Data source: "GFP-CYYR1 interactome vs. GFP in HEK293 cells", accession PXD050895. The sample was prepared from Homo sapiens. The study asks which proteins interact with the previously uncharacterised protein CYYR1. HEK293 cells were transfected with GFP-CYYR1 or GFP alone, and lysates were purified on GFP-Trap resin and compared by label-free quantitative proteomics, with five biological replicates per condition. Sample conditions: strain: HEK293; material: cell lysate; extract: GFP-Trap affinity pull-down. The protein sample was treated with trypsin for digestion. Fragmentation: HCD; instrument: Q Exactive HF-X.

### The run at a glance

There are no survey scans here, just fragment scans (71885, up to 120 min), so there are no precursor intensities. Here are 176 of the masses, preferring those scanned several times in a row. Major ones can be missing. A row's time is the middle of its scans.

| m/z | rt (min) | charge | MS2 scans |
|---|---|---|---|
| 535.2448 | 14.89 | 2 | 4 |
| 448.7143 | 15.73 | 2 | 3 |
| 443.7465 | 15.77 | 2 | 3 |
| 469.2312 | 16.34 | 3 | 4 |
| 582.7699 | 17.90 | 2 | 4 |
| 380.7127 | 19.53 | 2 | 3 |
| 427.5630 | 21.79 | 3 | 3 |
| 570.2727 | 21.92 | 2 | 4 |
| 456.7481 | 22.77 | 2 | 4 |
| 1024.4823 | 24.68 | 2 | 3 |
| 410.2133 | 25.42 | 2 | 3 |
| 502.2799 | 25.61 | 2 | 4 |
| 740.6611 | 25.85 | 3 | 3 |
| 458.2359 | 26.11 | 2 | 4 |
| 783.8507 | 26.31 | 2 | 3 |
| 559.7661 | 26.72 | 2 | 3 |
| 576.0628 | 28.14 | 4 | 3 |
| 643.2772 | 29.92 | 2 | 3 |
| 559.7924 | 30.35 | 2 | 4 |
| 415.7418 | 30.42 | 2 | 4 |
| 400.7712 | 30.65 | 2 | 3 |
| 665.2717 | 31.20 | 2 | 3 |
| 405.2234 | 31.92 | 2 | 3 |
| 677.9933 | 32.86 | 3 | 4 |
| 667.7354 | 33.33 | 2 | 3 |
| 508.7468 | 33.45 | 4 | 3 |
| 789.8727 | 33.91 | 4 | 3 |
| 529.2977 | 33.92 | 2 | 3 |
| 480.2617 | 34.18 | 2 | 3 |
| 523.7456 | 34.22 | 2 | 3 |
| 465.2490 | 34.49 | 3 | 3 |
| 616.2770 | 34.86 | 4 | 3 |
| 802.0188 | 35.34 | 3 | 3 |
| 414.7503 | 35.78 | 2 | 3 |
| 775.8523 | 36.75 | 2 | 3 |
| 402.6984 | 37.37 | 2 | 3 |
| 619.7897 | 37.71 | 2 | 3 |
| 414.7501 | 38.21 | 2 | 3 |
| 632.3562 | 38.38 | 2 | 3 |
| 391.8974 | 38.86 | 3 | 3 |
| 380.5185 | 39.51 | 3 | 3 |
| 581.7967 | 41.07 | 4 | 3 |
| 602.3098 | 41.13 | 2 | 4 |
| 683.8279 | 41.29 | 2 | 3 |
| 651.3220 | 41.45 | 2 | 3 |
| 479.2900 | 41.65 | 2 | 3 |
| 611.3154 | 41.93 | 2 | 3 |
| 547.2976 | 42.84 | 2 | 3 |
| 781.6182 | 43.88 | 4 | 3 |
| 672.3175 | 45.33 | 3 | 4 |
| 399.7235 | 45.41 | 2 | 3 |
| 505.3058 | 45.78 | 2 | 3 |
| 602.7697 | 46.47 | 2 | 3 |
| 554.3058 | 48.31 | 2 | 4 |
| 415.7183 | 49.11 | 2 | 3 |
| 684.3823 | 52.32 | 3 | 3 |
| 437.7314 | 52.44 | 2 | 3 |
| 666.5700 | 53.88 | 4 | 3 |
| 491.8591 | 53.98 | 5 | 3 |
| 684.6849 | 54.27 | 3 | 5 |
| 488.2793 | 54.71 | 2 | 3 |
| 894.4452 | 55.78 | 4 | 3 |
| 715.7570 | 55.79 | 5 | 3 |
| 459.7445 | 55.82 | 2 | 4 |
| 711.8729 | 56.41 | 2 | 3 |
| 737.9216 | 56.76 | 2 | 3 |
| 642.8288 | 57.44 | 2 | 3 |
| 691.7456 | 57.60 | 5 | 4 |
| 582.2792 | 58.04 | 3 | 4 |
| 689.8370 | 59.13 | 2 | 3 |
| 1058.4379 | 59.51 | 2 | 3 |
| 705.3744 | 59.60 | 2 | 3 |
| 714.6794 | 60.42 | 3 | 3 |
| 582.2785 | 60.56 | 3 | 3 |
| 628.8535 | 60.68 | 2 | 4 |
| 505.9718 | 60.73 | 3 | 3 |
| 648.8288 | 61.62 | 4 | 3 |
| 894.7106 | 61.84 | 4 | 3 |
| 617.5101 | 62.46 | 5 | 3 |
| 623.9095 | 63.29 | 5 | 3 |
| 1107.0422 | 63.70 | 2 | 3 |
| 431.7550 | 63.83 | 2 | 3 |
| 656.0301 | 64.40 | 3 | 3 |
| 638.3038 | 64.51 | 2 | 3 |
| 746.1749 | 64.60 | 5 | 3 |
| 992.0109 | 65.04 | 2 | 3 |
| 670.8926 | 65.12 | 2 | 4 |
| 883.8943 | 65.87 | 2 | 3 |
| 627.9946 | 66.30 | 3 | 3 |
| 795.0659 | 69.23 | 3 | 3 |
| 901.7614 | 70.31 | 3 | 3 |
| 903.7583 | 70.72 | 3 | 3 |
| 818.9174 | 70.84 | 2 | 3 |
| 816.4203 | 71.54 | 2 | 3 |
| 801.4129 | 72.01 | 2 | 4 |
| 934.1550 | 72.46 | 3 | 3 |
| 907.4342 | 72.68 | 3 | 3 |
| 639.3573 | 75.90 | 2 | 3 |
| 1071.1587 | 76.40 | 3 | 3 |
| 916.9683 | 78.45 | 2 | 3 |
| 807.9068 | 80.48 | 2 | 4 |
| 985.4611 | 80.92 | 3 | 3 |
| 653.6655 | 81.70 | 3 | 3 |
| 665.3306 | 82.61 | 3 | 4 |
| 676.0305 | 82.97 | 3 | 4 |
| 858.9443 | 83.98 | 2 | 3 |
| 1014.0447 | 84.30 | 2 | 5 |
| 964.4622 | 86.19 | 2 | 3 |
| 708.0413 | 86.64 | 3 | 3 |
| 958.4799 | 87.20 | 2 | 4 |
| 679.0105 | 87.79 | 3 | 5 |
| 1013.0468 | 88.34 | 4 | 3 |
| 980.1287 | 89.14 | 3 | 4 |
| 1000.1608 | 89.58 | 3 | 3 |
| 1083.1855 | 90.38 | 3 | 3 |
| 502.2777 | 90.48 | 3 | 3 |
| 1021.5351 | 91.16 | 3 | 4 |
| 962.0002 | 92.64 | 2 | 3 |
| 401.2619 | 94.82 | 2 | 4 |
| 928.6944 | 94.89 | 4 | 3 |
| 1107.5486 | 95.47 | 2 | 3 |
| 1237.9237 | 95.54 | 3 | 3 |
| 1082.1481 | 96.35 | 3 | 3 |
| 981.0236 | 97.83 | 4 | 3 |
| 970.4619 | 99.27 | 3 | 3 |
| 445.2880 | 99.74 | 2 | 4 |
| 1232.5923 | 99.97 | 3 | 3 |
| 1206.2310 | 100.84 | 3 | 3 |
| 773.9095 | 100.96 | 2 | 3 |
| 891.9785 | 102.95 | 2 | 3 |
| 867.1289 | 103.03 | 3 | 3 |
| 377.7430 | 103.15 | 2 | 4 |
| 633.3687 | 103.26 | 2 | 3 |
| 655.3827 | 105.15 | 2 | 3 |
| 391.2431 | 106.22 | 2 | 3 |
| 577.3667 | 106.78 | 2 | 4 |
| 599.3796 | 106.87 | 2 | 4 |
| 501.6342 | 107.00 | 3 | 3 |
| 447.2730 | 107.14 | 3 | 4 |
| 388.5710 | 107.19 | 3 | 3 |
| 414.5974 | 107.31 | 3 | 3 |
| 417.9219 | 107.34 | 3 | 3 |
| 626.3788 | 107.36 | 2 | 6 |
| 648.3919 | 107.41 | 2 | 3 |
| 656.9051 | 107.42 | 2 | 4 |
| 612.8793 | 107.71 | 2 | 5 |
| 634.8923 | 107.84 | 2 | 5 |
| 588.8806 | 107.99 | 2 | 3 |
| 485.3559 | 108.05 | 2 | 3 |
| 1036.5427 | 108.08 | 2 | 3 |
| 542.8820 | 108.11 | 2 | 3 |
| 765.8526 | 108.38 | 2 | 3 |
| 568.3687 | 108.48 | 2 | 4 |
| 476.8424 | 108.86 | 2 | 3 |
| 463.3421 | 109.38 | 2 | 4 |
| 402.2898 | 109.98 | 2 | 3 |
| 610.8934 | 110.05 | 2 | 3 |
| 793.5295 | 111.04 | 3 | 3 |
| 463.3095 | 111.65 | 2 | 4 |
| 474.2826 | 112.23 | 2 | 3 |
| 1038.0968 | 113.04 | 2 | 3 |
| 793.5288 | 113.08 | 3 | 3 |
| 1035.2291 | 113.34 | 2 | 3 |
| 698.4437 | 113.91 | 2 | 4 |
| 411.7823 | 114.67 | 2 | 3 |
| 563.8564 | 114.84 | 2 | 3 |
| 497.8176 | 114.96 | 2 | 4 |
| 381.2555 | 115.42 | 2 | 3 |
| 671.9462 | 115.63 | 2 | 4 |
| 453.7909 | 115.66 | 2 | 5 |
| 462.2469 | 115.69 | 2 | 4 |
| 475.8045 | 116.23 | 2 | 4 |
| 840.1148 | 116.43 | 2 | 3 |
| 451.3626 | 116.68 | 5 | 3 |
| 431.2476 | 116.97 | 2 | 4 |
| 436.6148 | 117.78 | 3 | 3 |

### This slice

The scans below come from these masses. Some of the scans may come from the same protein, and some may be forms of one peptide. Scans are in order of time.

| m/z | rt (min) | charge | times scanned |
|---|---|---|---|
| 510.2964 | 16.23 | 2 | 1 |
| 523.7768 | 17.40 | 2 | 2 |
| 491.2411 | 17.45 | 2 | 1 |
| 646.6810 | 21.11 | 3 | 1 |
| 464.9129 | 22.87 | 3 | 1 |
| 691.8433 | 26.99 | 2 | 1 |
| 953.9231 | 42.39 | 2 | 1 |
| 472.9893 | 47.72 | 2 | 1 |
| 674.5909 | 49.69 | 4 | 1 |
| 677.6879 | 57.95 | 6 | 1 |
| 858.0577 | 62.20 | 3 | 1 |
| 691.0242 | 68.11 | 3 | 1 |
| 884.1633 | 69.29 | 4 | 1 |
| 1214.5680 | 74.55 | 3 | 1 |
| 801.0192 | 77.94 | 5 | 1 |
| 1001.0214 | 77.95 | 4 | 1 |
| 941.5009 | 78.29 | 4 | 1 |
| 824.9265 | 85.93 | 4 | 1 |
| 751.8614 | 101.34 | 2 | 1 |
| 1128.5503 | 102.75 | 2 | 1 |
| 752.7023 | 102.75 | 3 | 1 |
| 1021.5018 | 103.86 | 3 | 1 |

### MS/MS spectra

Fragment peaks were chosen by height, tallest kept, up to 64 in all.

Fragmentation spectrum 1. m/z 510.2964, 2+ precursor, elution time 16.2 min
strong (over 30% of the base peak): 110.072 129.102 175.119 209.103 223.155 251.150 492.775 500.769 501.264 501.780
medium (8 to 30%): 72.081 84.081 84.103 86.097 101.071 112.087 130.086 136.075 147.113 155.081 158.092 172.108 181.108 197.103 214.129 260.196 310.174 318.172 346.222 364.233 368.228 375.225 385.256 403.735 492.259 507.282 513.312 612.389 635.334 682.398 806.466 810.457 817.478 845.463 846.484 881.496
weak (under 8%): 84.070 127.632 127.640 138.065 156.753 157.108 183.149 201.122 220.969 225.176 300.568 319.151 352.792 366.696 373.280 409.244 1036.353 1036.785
What each peak is: y1 +R at 175.12; y3 +PI at 385.26; y4 +Q at 513.31; y5 +V at 612.39; y6++ +H at 375.23; y7 +G at 806.47; y7++ at 403.74; b2 +GR at 214.13; b5 +GHV at 507.28; b6 +Q at 635.33; b6++ at 318.17; b7++ +P at 366.70; b8 +I at 845.46; y1-H2O at 157.11; y1-NH3 at 158.09; y3-NH3 at 368.23; b2-NH3 at 197.10; a8 at 817.48; parent-NH3++ at 501.78; imm. V at 72.08; imm. L/I at 86.10; imm. Q at 101.07; imm. H at 110.07; imm. R-NH3 at 112.09
Rank 1: GRGHVQPIR
ID confidence: 99%
Other contenders: none

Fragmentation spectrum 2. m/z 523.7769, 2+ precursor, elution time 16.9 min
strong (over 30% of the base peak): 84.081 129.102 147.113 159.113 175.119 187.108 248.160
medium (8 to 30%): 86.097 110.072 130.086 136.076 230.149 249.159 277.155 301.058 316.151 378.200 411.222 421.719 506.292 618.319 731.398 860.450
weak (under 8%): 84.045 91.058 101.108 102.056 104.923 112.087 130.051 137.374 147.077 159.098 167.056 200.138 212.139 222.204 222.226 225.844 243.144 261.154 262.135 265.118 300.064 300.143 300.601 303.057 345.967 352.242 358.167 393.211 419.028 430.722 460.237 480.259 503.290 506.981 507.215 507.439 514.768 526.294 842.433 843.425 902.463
What each peak is: y1 +K at 147.11; y2 +N at 261.15; y4 +NK at 503.29; y5 +D at 618.32; y6 +I at 731.40; y7 +E at 860.45; y7++ at 430.72; y8++ +V at 480.26; b2 +SV at 187.11; b3 +E at 316.15; y1-H2O at 129.10; y1-NH3 at 130.09; y2-H2O at 243.14; y7-H2O at 842.43; y7-NH3 at 843.43; y7-H2O++ at 421.72; b4-H2O at 411.22; a2 at 159.11; parent-H2O++ at 514.77; imm. E-H2O at 84.05; imm. K-NH3 at 84.08; imm. L/I at 86.10; imm. K at 101.11; imm. E at 102.06
Rank 1: SVEIDNKNK
ID confidence: 99%
Other contenders: none

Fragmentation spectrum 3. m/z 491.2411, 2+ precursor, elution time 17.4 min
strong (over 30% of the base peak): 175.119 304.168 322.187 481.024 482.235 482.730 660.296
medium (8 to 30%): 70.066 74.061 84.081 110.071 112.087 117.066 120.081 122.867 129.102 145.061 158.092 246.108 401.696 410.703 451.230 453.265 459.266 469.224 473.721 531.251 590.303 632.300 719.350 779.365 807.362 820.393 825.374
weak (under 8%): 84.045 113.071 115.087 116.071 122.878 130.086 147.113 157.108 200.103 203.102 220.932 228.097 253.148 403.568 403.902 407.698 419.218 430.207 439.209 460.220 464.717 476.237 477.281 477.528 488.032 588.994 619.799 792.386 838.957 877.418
What each peak is: y1 +R at 175.12; y2 +F at 322.19; y3 +E at 451.23; y4++ +R at 304.17; y6++ +TE at 419.22; b2 +SG at 145.06; b3 +T at 246.11; b5 +ER at 531.25; b6 +E at 660.30; b7 +F at 807.36; y1-H2O at 157.11; y1-NH3 at 158.09; y4-NH3 at 590.30; y5-NH3 at 719.35; y6-NH3 at 820.39; y6-NH3++ at 410.70; y7-NH3 at 877.42; y7-NH3++ at 439.21; b3-H2O at 228.10; a2 at 117.07; a6 at 632.30; a7 at 779.37; parent-H2O++ at 482.24; parent-NH3++ at 482.73; imm. T at 74.06; imm. E-H2O at 84.05; imm. R-NH3 at 112.09; imm. F at 120.08
Rank 1: SGTEREFR
ID confidence: 99%
Other contenders: none

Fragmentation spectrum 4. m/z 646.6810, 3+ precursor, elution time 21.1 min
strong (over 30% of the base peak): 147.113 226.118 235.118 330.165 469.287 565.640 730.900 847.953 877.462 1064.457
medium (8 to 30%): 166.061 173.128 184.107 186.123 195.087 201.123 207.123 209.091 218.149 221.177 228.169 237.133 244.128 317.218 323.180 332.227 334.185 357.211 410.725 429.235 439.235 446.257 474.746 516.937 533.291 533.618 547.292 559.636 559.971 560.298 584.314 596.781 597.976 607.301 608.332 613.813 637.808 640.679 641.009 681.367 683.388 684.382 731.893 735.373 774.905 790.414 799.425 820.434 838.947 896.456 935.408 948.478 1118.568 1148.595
What each peak is: y7 at 790.41; y14++ at 730.90; b2 +SL at 201.12; b9 at 948.48; b9++ at 474.75; b11 +SI at 1148.60; b14++ +SIN at 731.89; y11-H2O++ at 608.33; a2 at 173.13; parent-H2O+++ at 640.68; parent-NH3+++ at 641.01
Rank 1: SLYNLGGSRSISINLMGR
ID confidence: 90%
Other contenders: none

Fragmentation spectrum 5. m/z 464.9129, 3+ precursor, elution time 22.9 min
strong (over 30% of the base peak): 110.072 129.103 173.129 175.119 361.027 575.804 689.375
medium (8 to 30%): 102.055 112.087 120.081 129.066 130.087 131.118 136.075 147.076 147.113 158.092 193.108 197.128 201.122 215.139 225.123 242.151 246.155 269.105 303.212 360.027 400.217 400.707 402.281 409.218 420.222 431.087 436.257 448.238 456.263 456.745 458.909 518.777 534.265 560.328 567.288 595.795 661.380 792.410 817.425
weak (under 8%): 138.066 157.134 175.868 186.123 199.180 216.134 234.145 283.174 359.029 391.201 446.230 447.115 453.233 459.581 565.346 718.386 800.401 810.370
What each peak is: y1 +R at 175.12; y2 +K at 303.21; y3 +V at 402.28; y4 +Y at 565.35; y4++ at 283.17; y8++ at 518.78; y9++ +N at 575.80; y1-NH3 at 158.09; b2-H2O at 225.12; b5-NH3 at 567.29; b7-H2O at 810.37; a1 at 102.06; a2 at 215.14; parent-H2O+++ at 458.91; imm. R-NH3 at 112.09; imm. Y at 136.08
Rank 1: ELNAREDYVKR
ID confidence: 99%
Other contenders: none

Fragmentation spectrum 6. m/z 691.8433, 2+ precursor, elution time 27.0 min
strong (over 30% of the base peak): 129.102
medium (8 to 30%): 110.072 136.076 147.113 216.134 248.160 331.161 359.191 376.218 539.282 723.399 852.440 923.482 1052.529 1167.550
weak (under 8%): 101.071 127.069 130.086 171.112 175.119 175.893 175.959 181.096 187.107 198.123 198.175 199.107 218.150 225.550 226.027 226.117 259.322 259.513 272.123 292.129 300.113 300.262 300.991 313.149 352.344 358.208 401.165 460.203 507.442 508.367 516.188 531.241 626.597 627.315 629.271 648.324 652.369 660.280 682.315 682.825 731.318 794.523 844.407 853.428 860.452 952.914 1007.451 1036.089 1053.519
What each peak is: y1 +K at 147.11; y2 +T at 248.16; y3 +Q at 376.22; y4 +Y at 539.28; y5 +L at 652.37; y6 +A at 723.40; y7 +E at 852.44; y8 +A at 923.48; y9 +E at 1052.53; y10 +D at 1167.55; y11++ +K at 648.32; b2 +SK at 216.13; b3 +D at 331.16; b4 +E at 460.20; b5 +A at 531.24; b6 +E at 660.28; b7 +A at 731.32; b8 +L at 844.41; y1-H2O at 129.10; y1-NH3 at 130.09; y3-H2O at 358.21; y3-NH3 at 359.19; b2-H2O at 198.12; b2-NH3 at 199.11; b3-H2O at 313.15; int AEA at 272.12; int YQ at 292.13; int EAEA at 401.17; imm. Q at 101.07; imm. Y at 136.08
Rank 1: SKDEAEALYQTK
ID confidence: 99%
Other contenders: none

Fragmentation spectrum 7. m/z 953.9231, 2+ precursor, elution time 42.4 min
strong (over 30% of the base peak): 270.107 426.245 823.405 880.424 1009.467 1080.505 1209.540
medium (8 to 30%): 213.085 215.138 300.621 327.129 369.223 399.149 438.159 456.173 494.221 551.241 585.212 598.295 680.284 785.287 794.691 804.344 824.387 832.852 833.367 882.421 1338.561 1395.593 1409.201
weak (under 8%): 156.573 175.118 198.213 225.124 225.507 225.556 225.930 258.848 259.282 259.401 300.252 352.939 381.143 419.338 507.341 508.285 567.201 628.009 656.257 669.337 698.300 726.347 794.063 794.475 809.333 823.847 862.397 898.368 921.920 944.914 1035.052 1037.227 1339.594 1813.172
What each peak is: y1 +R at 175.12; y3 +PP at 369.22; y4 +G at 426.25; y6 +GD at 598.30; y7 +A at 669.34; y8 +G at 726.35; y9 +P at 823.41; y10 +G at 880.42; y11 +E at 1009.47; y12 +A at 1080.51; y13 +E at 1209.54; y15 +GE at 1395.59; y17++ +PD at 804.34; y18++ +G at 832.85; b7 at 698.30; b9 +EA at 898.37; y18-H2O++ at 823.85; b2-H2O at 225.12; b5-H2O at 494.22; b6-H2O at 551.24; b7-H2O at 680.28; b8-H2O at 809.33; a2 at 215.14; parent-H2O++ at 944.91; int PD at 213.09; int GPD at 270.11; int GPDG at 327.13; int PDGE at 399.15
Rank 1: ELGPDGEEAEGPGAGDGPPR
ID confidence: 99%
Other contenders: none

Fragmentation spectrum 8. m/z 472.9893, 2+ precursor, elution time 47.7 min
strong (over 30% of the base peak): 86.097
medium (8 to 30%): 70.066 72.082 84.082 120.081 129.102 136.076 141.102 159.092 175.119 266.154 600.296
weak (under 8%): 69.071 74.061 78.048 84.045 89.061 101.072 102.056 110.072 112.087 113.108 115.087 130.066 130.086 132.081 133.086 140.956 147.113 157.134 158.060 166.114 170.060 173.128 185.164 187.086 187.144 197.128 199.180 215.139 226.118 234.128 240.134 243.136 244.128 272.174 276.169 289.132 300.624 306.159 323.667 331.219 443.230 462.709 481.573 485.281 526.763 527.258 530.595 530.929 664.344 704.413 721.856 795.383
What each peak is: no assignments
Rank 1: unknown

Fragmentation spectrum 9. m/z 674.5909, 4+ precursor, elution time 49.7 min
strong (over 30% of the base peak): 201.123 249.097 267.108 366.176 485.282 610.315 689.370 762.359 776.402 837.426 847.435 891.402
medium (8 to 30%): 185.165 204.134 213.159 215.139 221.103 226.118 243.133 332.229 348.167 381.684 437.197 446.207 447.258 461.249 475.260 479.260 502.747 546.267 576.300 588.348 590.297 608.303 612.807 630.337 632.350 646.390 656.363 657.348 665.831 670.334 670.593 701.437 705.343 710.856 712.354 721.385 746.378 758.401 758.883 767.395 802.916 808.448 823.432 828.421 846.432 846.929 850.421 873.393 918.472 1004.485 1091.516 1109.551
What each peak is: y2 +GK at 204.13; y3 +K at 332.23; y4 +D at 447.26; y5 +E at 576.30; y6 +E at 705.34; y7 +G at 762.36; y7++ at 381.68; y8 +E at 891.40; y8++ at 446.21; y9 +L at 1004.49; y9++ at 502.75; y10 +S at 1091.52; y10++ at 546.27; y15++ at 758.88; b2 +EH at 267.11; b3 +V at 366.18; b4 +L at 479.26; b5 +E at 608.30; b6 +L at 721.39; b7 +E at 850.42; b10++ +NSK at 590.30; b13++ +GPS at 710.86; b14++ +L at 767.40; b15++ +A at 802.92; b16++ +S at 846.43; y8-H2O at 873.39; y8-H2O++ at 437.20; b2-H2O at 249.10; b3-H2O at 348.17; b4-H2O at 461.25; b14-H2O++ at 758.40; b16-H2O++ at 837.43; parent-NH3++++ at 670.33; int VL-CO at 185.17; int SL at 201.12; int VL at 213.16; int LE-CO at 215.14; int LE at 243.13; b16++ isotope at 846.93
Rank 1: EHVLELENSKGPSLASLEGEEDKGK
ID confidence: 99%
Other contenders: none

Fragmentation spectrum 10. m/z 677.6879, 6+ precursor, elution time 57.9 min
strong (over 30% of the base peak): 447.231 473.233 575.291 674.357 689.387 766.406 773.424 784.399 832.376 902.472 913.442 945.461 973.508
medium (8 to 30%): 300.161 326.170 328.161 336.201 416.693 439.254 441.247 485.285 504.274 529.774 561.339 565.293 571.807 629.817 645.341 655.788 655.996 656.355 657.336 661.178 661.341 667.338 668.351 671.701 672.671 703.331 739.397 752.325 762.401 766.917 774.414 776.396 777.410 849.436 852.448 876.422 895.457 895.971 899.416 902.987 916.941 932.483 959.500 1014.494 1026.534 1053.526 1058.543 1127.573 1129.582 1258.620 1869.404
What each peak is: y5 at 561.34; y6 +Q at 689.39; y7 +Y at 852.45; y9 +SN at 1053.53; y13++ at 739.40; y34^6 at 661.18; b3 +VHV at 336.20; b7 at 752.33; y10-NH3++ at 575.29; y34^6 isotope at 661.34
Rank 1: VHVGDEDFVHLRVFQSLPHENKPLTLSNYQTNKAK
ID confidence: 60%
Other contenders: none

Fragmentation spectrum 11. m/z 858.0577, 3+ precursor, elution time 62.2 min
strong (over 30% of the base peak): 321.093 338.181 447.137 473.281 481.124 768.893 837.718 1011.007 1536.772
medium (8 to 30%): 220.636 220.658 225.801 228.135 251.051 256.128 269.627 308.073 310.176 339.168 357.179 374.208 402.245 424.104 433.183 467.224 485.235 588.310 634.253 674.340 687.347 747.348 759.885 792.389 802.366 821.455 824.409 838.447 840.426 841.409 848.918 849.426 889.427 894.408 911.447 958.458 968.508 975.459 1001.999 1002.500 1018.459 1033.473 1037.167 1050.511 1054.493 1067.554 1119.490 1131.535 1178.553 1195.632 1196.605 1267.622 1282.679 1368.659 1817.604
What each peak is: y3 +QVR at 402.25; y5 +AD at 588.31; y7 +HI at 838.45; y9 +TQ at 1067.55; y10 +E at 1196.61; y11 +A at 1267.62; y14 +PAT at 1536.77; y14++ at 768.89; y19++ at 1011.01; b2 +(ac)-MM(ox) at 321.09; b3 +C at 424.10; b4 +G at 481.12; y14-H2O++ at 759.89; y15-NH3++ at 824.41; y19-H2O++ at 1002.00; y19-NH3++ at 1002.50; int APS at 256.13; int M(ox)CG at 308.07; int PSAT at 357.18; int PSATQ at 485.24
Rank 1: (ac)-MM(ox)CGAPSATQPATAETQHIADQVR
ID confidence: 55%
Other contenders: (ac)-M(ox)MCGAPSATQPATAETQHIADQVR, probability 35%

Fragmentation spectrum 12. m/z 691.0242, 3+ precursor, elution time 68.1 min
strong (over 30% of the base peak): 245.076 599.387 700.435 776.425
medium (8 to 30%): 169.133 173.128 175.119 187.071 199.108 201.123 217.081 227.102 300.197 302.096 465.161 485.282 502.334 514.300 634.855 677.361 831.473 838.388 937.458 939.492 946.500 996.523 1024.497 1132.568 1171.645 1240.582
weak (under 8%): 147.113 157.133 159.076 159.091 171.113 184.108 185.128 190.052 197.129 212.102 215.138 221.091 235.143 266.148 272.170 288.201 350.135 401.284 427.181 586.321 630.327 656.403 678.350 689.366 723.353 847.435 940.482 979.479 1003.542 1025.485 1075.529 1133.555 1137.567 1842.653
What each peak is: y1 +R at 175.12; y2 +L at 288.20; y3 +L at 401.28; y4 +T at 502.33; y5 +P at 599.39; y5++ at 300.20; y6 +T at 700.44; y7 +M at 831.47; y8 +D at 946.50; y10 +GE at 1132.57; b5 at 514.30; b6 +Y at 677.36; b7 +V at 776.43; b8 +Y at 939.49; b11 +GED at 1240.58; b9-NH3 at 979.48; a3 at 272.17; int GE-CO at 159.08; int TP-CO at 171.11; int GE at 187.07; int TL-H2O at 197.13; int TP at 199.11; int TL at 215.14; int ED-CO at 217.08; int YG at 221.09; int ED at 245.08; int GED at 302.10; int YGE at 350.14; int YGED at 465.16
Rank 1: KGNTLYVYGEDMTPTLLR
ID confidence: 99%
Other contenders: none

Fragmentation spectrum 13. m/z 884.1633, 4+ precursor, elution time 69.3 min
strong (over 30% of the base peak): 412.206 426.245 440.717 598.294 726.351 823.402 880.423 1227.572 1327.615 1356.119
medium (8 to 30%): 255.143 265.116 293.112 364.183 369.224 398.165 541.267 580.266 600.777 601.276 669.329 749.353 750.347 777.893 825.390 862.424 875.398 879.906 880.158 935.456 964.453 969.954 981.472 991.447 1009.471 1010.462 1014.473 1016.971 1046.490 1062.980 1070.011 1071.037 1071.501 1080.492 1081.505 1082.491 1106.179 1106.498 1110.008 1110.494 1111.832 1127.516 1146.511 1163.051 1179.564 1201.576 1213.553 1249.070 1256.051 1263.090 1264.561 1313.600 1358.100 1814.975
Compared with scan 7, this peptide measures about 1626.79 Da heavier. Shared peaks include that scan's y4, y6, y7, y8, y9, y10, y11 and y12.
What each peak is: y3 +PPR at 369.22; y4 +G at 426.25; y5 +D at 541.27; y6 +G at 598.29; y7 +A at 669.33; y8 +G at 726.35; y9 +P at 823.40; y9++ at 412.21; y10 +G at 880.42; y10++ at 440.72; y11 +E at 1009.47; y12 +A at 1080.49; y30+++ at 1014.47; y32+++ +YE at 1111.83; b3 +SLY at 364.18; b5 +ES at 580.27; b19++ at 1070.01; b21++ +GE at 1163.05; b22++ +E at 1227.57; b23++ +A at 1263.09; b24++ +E at 1327.62; b25++ +G at 1356.12; y2-NH3 at 255.14; y10-H2O at 862.42; y11-H2O at 991.45; parent-NH3++++ at 879.91; int YE-CO at 265.12; int YE at 293.11; int PGAGD at 398.17; parent-NH3++++ isotope at 880.16
Rank 1: SLYESFVSSSDRLRELGPDGEEAEGPGAGDGPPR
ID confidence: 99%
Other contenders: none

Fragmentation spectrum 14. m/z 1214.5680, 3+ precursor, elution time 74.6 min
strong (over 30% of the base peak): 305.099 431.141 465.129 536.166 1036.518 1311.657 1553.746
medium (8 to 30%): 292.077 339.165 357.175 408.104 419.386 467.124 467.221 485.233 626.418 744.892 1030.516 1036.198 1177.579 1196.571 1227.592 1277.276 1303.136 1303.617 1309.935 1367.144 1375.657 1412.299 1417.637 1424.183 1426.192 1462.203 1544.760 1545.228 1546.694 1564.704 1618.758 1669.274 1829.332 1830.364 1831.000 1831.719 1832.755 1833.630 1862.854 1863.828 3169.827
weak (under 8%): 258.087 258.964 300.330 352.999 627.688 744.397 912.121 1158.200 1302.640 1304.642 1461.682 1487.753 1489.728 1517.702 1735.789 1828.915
What each peak is: y12 at 1487.75; y12++ at 744.40; y21++ at 1227.59; y23++ +PA at 1311.66; y24++ +Q at 1375.66; y25++ +T at 1426.19; y28++ +PSA at 1553.75; y31++ +CGA at 1669.27; b2 +(ac)-MM at 305.10; b3 +C at 408.10; b4 +G at 465.13; b5 +A at 536.17; y23-H2O++ at 1302.64; y23-NH3++ at 1303.14; y24-NH3++ at 1367.14; y28-H2O++ at 1544.76; y28-NH3++ at 1545.23; int MCG at 292.08; int PSAT at 357.18; int PSATQ at 485.23
Rank 1: (ac)-MMCGAPSATQPATAETQHIADQVRSQLEEKENK
ID confidence: 90%
Other contenders: none

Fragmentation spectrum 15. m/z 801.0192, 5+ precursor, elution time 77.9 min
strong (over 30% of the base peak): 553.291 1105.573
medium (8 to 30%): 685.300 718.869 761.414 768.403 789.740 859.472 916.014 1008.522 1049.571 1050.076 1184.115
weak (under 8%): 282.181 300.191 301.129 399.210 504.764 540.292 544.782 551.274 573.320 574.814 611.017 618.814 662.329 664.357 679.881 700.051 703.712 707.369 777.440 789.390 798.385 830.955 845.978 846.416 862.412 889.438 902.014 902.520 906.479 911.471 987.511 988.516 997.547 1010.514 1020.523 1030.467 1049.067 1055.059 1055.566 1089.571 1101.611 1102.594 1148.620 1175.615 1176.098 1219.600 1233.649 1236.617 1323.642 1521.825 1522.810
What each peak is: y3 +HSR at 399.21; y6 +NGD at 685.30; y7 +I at 798.39; y8 +I at 911.47; y9 +P at 1008.52; y9++ at 504.76; y10 +P at 1105.57; y10++ at 553.29; y11 +M at 1236.62; y11++ at 618.81; y12 +S at 1323.64; y12++ at 662.33; y13++ +L at 718.87; y14++ +V at 768.40; b2 +HY at 301.13; b4 +LH at 551.27; b5 +I at 664.36; b6 +I at 777.44; b7 +E at 906.48; b8 +N at 1020.52; b9 +K at 1148.62; b9++ at 574.81; b11++ +PL at 679.88; b12 +Y at 1521.83; b12++ at 761.41; b13+++ +P at 540.29; b14++ +V at 859.47; b14+++ at 573.32; b15++ +I at 916.01; b15+++ at 611.02; b16++ +Y at 997.55; b17++ +D at 1055.06; b17+++ at 703.71; b20++ +SNG at 1184.12; b20+++ at 789.74; b21++ +V at 1233.65; y10-NH3++ at 544.78; y11-NH3 at 1219.60; b18-H2O++ at 1089.57; int VLS-H2O at 282.18; int VLS at 300.19; b17++ isotope at 1055.57
Rank 1: HYLHIIENKPLYPVIYDSNGVVLSMPPIINGDHSR
ID confidence: 99%
Other contenders: none

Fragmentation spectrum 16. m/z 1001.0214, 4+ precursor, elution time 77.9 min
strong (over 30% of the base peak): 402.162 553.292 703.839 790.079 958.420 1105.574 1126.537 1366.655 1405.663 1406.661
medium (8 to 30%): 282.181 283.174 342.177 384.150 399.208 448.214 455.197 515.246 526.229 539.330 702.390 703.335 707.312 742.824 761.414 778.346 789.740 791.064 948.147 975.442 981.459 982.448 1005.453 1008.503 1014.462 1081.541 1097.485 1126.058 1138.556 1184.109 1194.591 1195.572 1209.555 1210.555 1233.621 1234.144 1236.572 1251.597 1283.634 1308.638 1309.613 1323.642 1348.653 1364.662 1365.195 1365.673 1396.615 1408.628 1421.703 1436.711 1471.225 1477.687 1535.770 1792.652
The same neutral mass as scan 15, at another charge and at about the same time. Shared peaks include scan 15's b12++, b20++, b20+++, y3, y9, y10, y10++ and y12.
What each peak is: y3 +HSR at 399.21; y9 at 1008.50; y10 +P at 1105.57; y10++ at 553.29; y12 +SM at 1323.64; y13 +L at 1436.71; y14 +V at 1535.77; b12++ at 761.41; b20++ at 1184.11; b20+++ at 789.74; b21++ +V at 1233.62; b20+++ isotope at 790.08
Rank 1: HYLHIIENKPLYPVIYDSNGVVLSMPPIINGDHSR
ID confidence: 60%
Other contenders: none

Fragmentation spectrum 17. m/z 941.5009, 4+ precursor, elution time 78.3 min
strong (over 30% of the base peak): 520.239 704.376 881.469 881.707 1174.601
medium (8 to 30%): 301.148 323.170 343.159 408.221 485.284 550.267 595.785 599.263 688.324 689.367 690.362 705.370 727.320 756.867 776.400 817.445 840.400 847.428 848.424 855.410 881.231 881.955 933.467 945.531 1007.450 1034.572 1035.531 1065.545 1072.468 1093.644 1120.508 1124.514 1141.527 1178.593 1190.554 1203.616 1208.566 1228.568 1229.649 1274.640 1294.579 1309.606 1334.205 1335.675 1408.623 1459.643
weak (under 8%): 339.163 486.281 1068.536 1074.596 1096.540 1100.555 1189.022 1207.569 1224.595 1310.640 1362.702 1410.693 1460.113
What each peak is: y6 at 704.38; y7 +L at 817.45; y8 +K at 945.53; y9 +E at 1074.60; y10 +E at 1203.62; y18++ at 1034.57; y21++ +SSN at 1178.59; y24++ +PLT at 1334.21; y31+++ at 1174.60; b7 at 840.40; b9 +QK at 1096.54; b15++ at 848.42
Rank 1: IQPKEEDQKPLTSSNPVLELELAEEKLPMTLSR
ID confidence: 60%
Other contenders: none

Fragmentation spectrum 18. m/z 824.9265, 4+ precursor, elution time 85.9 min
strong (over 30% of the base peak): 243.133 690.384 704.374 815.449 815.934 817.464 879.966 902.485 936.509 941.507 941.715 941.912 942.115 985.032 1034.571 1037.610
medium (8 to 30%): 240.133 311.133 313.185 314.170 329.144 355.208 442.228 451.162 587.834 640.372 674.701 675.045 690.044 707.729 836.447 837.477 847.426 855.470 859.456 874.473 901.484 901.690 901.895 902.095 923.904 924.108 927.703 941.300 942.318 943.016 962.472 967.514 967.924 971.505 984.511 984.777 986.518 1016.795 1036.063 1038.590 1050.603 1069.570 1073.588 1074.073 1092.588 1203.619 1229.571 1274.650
What each peak is: y6 at 704.37; y7 +L at 817.46; y10 +EEK at 1203.62; y14++ at 815.45; y15++ +E at 879.97; y16++ +L at 936.51; y18++ +PV at 1034.57; y18+++ at 690.04; b11 at 1229.57; int ELA at 314.17; y18+++ isotope at 690.38
Rank 1: EEDQKPLTSSNPVLELELAEEKLPMTLSR
ID confidence: 90%
Other contenders: none

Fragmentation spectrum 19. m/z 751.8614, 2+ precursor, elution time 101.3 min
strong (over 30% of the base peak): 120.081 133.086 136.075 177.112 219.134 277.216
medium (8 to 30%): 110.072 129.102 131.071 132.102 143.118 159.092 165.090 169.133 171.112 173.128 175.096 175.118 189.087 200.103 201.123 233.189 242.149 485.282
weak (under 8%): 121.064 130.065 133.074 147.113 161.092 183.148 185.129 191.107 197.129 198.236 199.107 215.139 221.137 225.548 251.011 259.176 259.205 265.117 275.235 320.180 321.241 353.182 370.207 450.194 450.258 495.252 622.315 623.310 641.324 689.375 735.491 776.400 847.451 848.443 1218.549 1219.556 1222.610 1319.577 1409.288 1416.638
What each peak is: y1 +L at 132.10; y2 +S at 219.13; y3 +T at 320.18; b2 +GL at 171.11; b3 +A at 242.15; b4 +Q at 370.21; y2-H2O at 201.12; b4-NH3 at 353.18; a2 at 143.12; imm. Y at 136.08; imm. W at 159.09
Rank 1: GLAQWVDSYYTSL
ID confidence: 99%
Other contenders: none

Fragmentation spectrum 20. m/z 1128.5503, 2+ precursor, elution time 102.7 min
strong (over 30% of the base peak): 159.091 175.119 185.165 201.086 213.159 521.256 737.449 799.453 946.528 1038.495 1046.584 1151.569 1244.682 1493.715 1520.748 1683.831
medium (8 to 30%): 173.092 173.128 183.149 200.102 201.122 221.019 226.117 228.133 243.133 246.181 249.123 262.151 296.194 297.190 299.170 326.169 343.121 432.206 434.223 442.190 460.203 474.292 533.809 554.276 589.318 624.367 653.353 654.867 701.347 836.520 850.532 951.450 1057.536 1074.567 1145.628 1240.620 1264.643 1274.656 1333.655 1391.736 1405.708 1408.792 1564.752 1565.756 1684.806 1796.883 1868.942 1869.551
What each peak is: y2 +VK at 246.18; y4 +LD at 474.29; y5 +D at 589.32; y7 +PL at 799.45; y8 +F at 946.53; y11 +GIQ at 1244.68; b2 +EA at 201.09; a2 at 173.09; int GIQ at 299.17; int PLD at 326.17
Rank 1: EAFTDADNFGIQFPLDLDVK as its M+1 isotope
ID confidence: 90%
Other contenders: none

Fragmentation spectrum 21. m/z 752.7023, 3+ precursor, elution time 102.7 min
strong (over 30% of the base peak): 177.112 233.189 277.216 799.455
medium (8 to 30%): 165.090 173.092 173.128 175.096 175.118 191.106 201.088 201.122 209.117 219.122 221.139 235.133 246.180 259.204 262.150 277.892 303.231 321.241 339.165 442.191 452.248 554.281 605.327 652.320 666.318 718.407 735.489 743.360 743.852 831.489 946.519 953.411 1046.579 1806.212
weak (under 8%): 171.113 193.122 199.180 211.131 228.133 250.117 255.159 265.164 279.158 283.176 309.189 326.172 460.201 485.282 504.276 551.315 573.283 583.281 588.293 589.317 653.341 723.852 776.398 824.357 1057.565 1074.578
What each peak is: y1 +R at 175.12; y2 +S at 262.15; y4 +LE at 504.28; y5 +T at 605.33; y6 +L at 718.41; y7 +L at 831.49; y10 +GSA at 1046.58; b5 at 460.20; b6 +L at 573.28; y5-NH3 at 588.29; b5-H2O at 442.19
Rank 1: SGDTVLYDMEVGSALLTLESR
ID confidence: 90%
Other contenders: none

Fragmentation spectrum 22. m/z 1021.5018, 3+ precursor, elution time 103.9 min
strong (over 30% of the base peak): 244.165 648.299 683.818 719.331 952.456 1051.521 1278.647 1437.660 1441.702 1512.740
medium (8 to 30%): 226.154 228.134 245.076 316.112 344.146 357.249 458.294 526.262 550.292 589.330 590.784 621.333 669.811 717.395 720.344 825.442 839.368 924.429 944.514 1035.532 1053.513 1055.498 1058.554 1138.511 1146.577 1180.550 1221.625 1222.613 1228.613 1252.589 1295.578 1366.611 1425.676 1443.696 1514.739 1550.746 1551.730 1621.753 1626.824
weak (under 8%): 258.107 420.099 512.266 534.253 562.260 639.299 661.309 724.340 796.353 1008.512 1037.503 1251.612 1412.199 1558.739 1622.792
What each peak is: y2 +PK at 244.17; y3 +L at 357.25; y4 +T at 458.29; y5 +M at 589.33; y6 +Q at 717.40; y8 +NI at 944.51; y9 +N at 1058.55; y10 +Y at 1221.63; y11 +G at 1278.65; y12 +Y at 1441.70; y13 +A at 1512.74; b5 at 550.29; b6 +A at 621.33; b7 +C at 724.34; b8 +D at 839.37; b9 +I at 952.46; b10 +V at 1051.52; b10++ at 526.26; b11 +E at 1180.55; b11++ at 590.78; b12 +D at 1295.58; b12++ at 648.30; b13 +A at 1366.61; b13++ at 683.82; b14 +A at 1437.66; b14++ at 719.33; b15 +I at 1550.75; y2-H2O at 226.15; b12-H2O++ at 639.30; int NI at 228.13; int ED at 245.08; int DAA at 258.11; int EDA at 316.11; int VED at 344.15
Rank 1: ADIIHACDIVEDAAIAYGYNNIQMTLPK
ID confidence: 99%
Other contenders: none

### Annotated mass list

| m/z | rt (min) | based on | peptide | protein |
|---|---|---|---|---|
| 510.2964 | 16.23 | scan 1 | GRGHVQPIR | RPS26 (or a close relative) |
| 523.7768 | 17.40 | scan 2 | SVEIDNKNK | YME1L1 |
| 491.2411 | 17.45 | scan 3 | SGTEREFR | SLC25A6 |
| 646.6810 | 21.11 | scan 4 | SLYNLGGSRSISINLMGR | KRT77 (or a close relative), a contaminant |
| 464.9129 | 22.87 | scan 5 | ELNAREDYVKR | PRPF18 |
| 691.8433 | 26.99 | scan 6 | SKDEAEALYQTK | KRT77 (or a close relative), a contaminant |
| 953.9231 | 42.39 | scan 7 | ELGPDGEEAEGPGAGDGPPR | NELFE |
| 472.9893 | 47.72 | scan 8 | unknown | - |
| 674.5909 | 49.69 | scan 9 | EHVLELENSKGPSLASLEGEEDKGK | AKAP1 |
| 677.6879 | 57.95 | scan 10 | VHVGDEDFVHLRVFQSLPHENKPLTLSNYQTNKAK (uncertain) | CSTB, if the peptide is right |
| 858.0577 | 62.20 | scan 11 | (ac)-MM(ox)CGAPSATQPATAETQHIADQVR (site uncertain) | CSTB |
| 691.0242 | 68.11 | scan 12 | KGNTLYVYGEDMTPTLLR | NELFE |
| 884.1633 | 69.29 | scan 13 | SLYESFVSSSDRLRELGPDGEEAEGPGAGDGPPR | NELFE |
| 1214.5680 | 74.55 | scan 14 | (ac)-MMCGAPSATQPATAETQHIADQVRSQLEEKENK | CSTB |
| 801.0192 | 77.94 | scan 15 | HYLHIIENKPLYPVIYDSNGVVLSMPPIINGDHSR | FARSB |
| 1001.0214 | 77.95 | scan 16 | HYLHIIENKPLYPVIYDSNGVVLSMPPIINGDHSR (uncertain) | FARSB, if the peptide is right |
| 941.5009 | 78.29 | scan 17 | IQPKEEDQKPLTSSNPVLELELAEEKLPMTLSR (uncertain) | PRPF18, if the peptide is right |
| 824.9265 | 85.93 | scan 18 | EEDQKPLTSSNPVLELELAEEKLPMTLSR | PRPF18 |
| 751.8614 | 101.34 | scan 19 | GLAQWVDSYYTSL | AKAP1 |
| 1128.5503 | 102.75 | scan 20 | EAFTDADNFGIQFPLDLDVK as its M+1 isotope | - |
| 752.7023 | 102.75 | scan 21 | SGDTVLYDMEVGSALLTLESR | STRN4 |
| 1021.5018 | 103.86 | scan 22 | ADIIHACDIVEDAAIAYGYNNIQMTLPK | FARSB |

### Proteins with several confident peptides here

- Scans 4 and 6: 2 peptides of Keratin, type II cytoskeletal 1b (KRT77, Q7Z794), a common contaminant. These scans cover residues 60-77 and 349-360 of its 578 residues.
- Scans 5 and 18: 2 peptides of Pre-mRNA-splicing factor 18 (PRPF18, Q99633). These scans cover residues 53-81 and 202-212 of its 342 residues. Scan 17 may belong here too.
- Scans 7, 12 and 13: 3 peptides of Negative elongation factor E (NELFE, P18615). These scans cover residues 131-164 and 260-277 of its 380 residues.
- Scans 9 and 19: 2 peptides of A-kinase anchor protein 1, mitochondrial (AKAP1, Q92667). These scans cover residues 223-247 and 891-903 of its 903 residues.
- Scans 11 and 14: 2 peptides of Cystatin-B (CSTB, P04080). These scans cover residues 1-33 of its 98 residues. Scan 10 may belong here too.
- Scans 15 and 22: 2 peptides of Phenylalanine--tRNA ligase beta subunit (FARSB, Q9NSD9). These scans cover residues 209-243 and 356-383 of its 589 residues. Scan 16 may belong here too.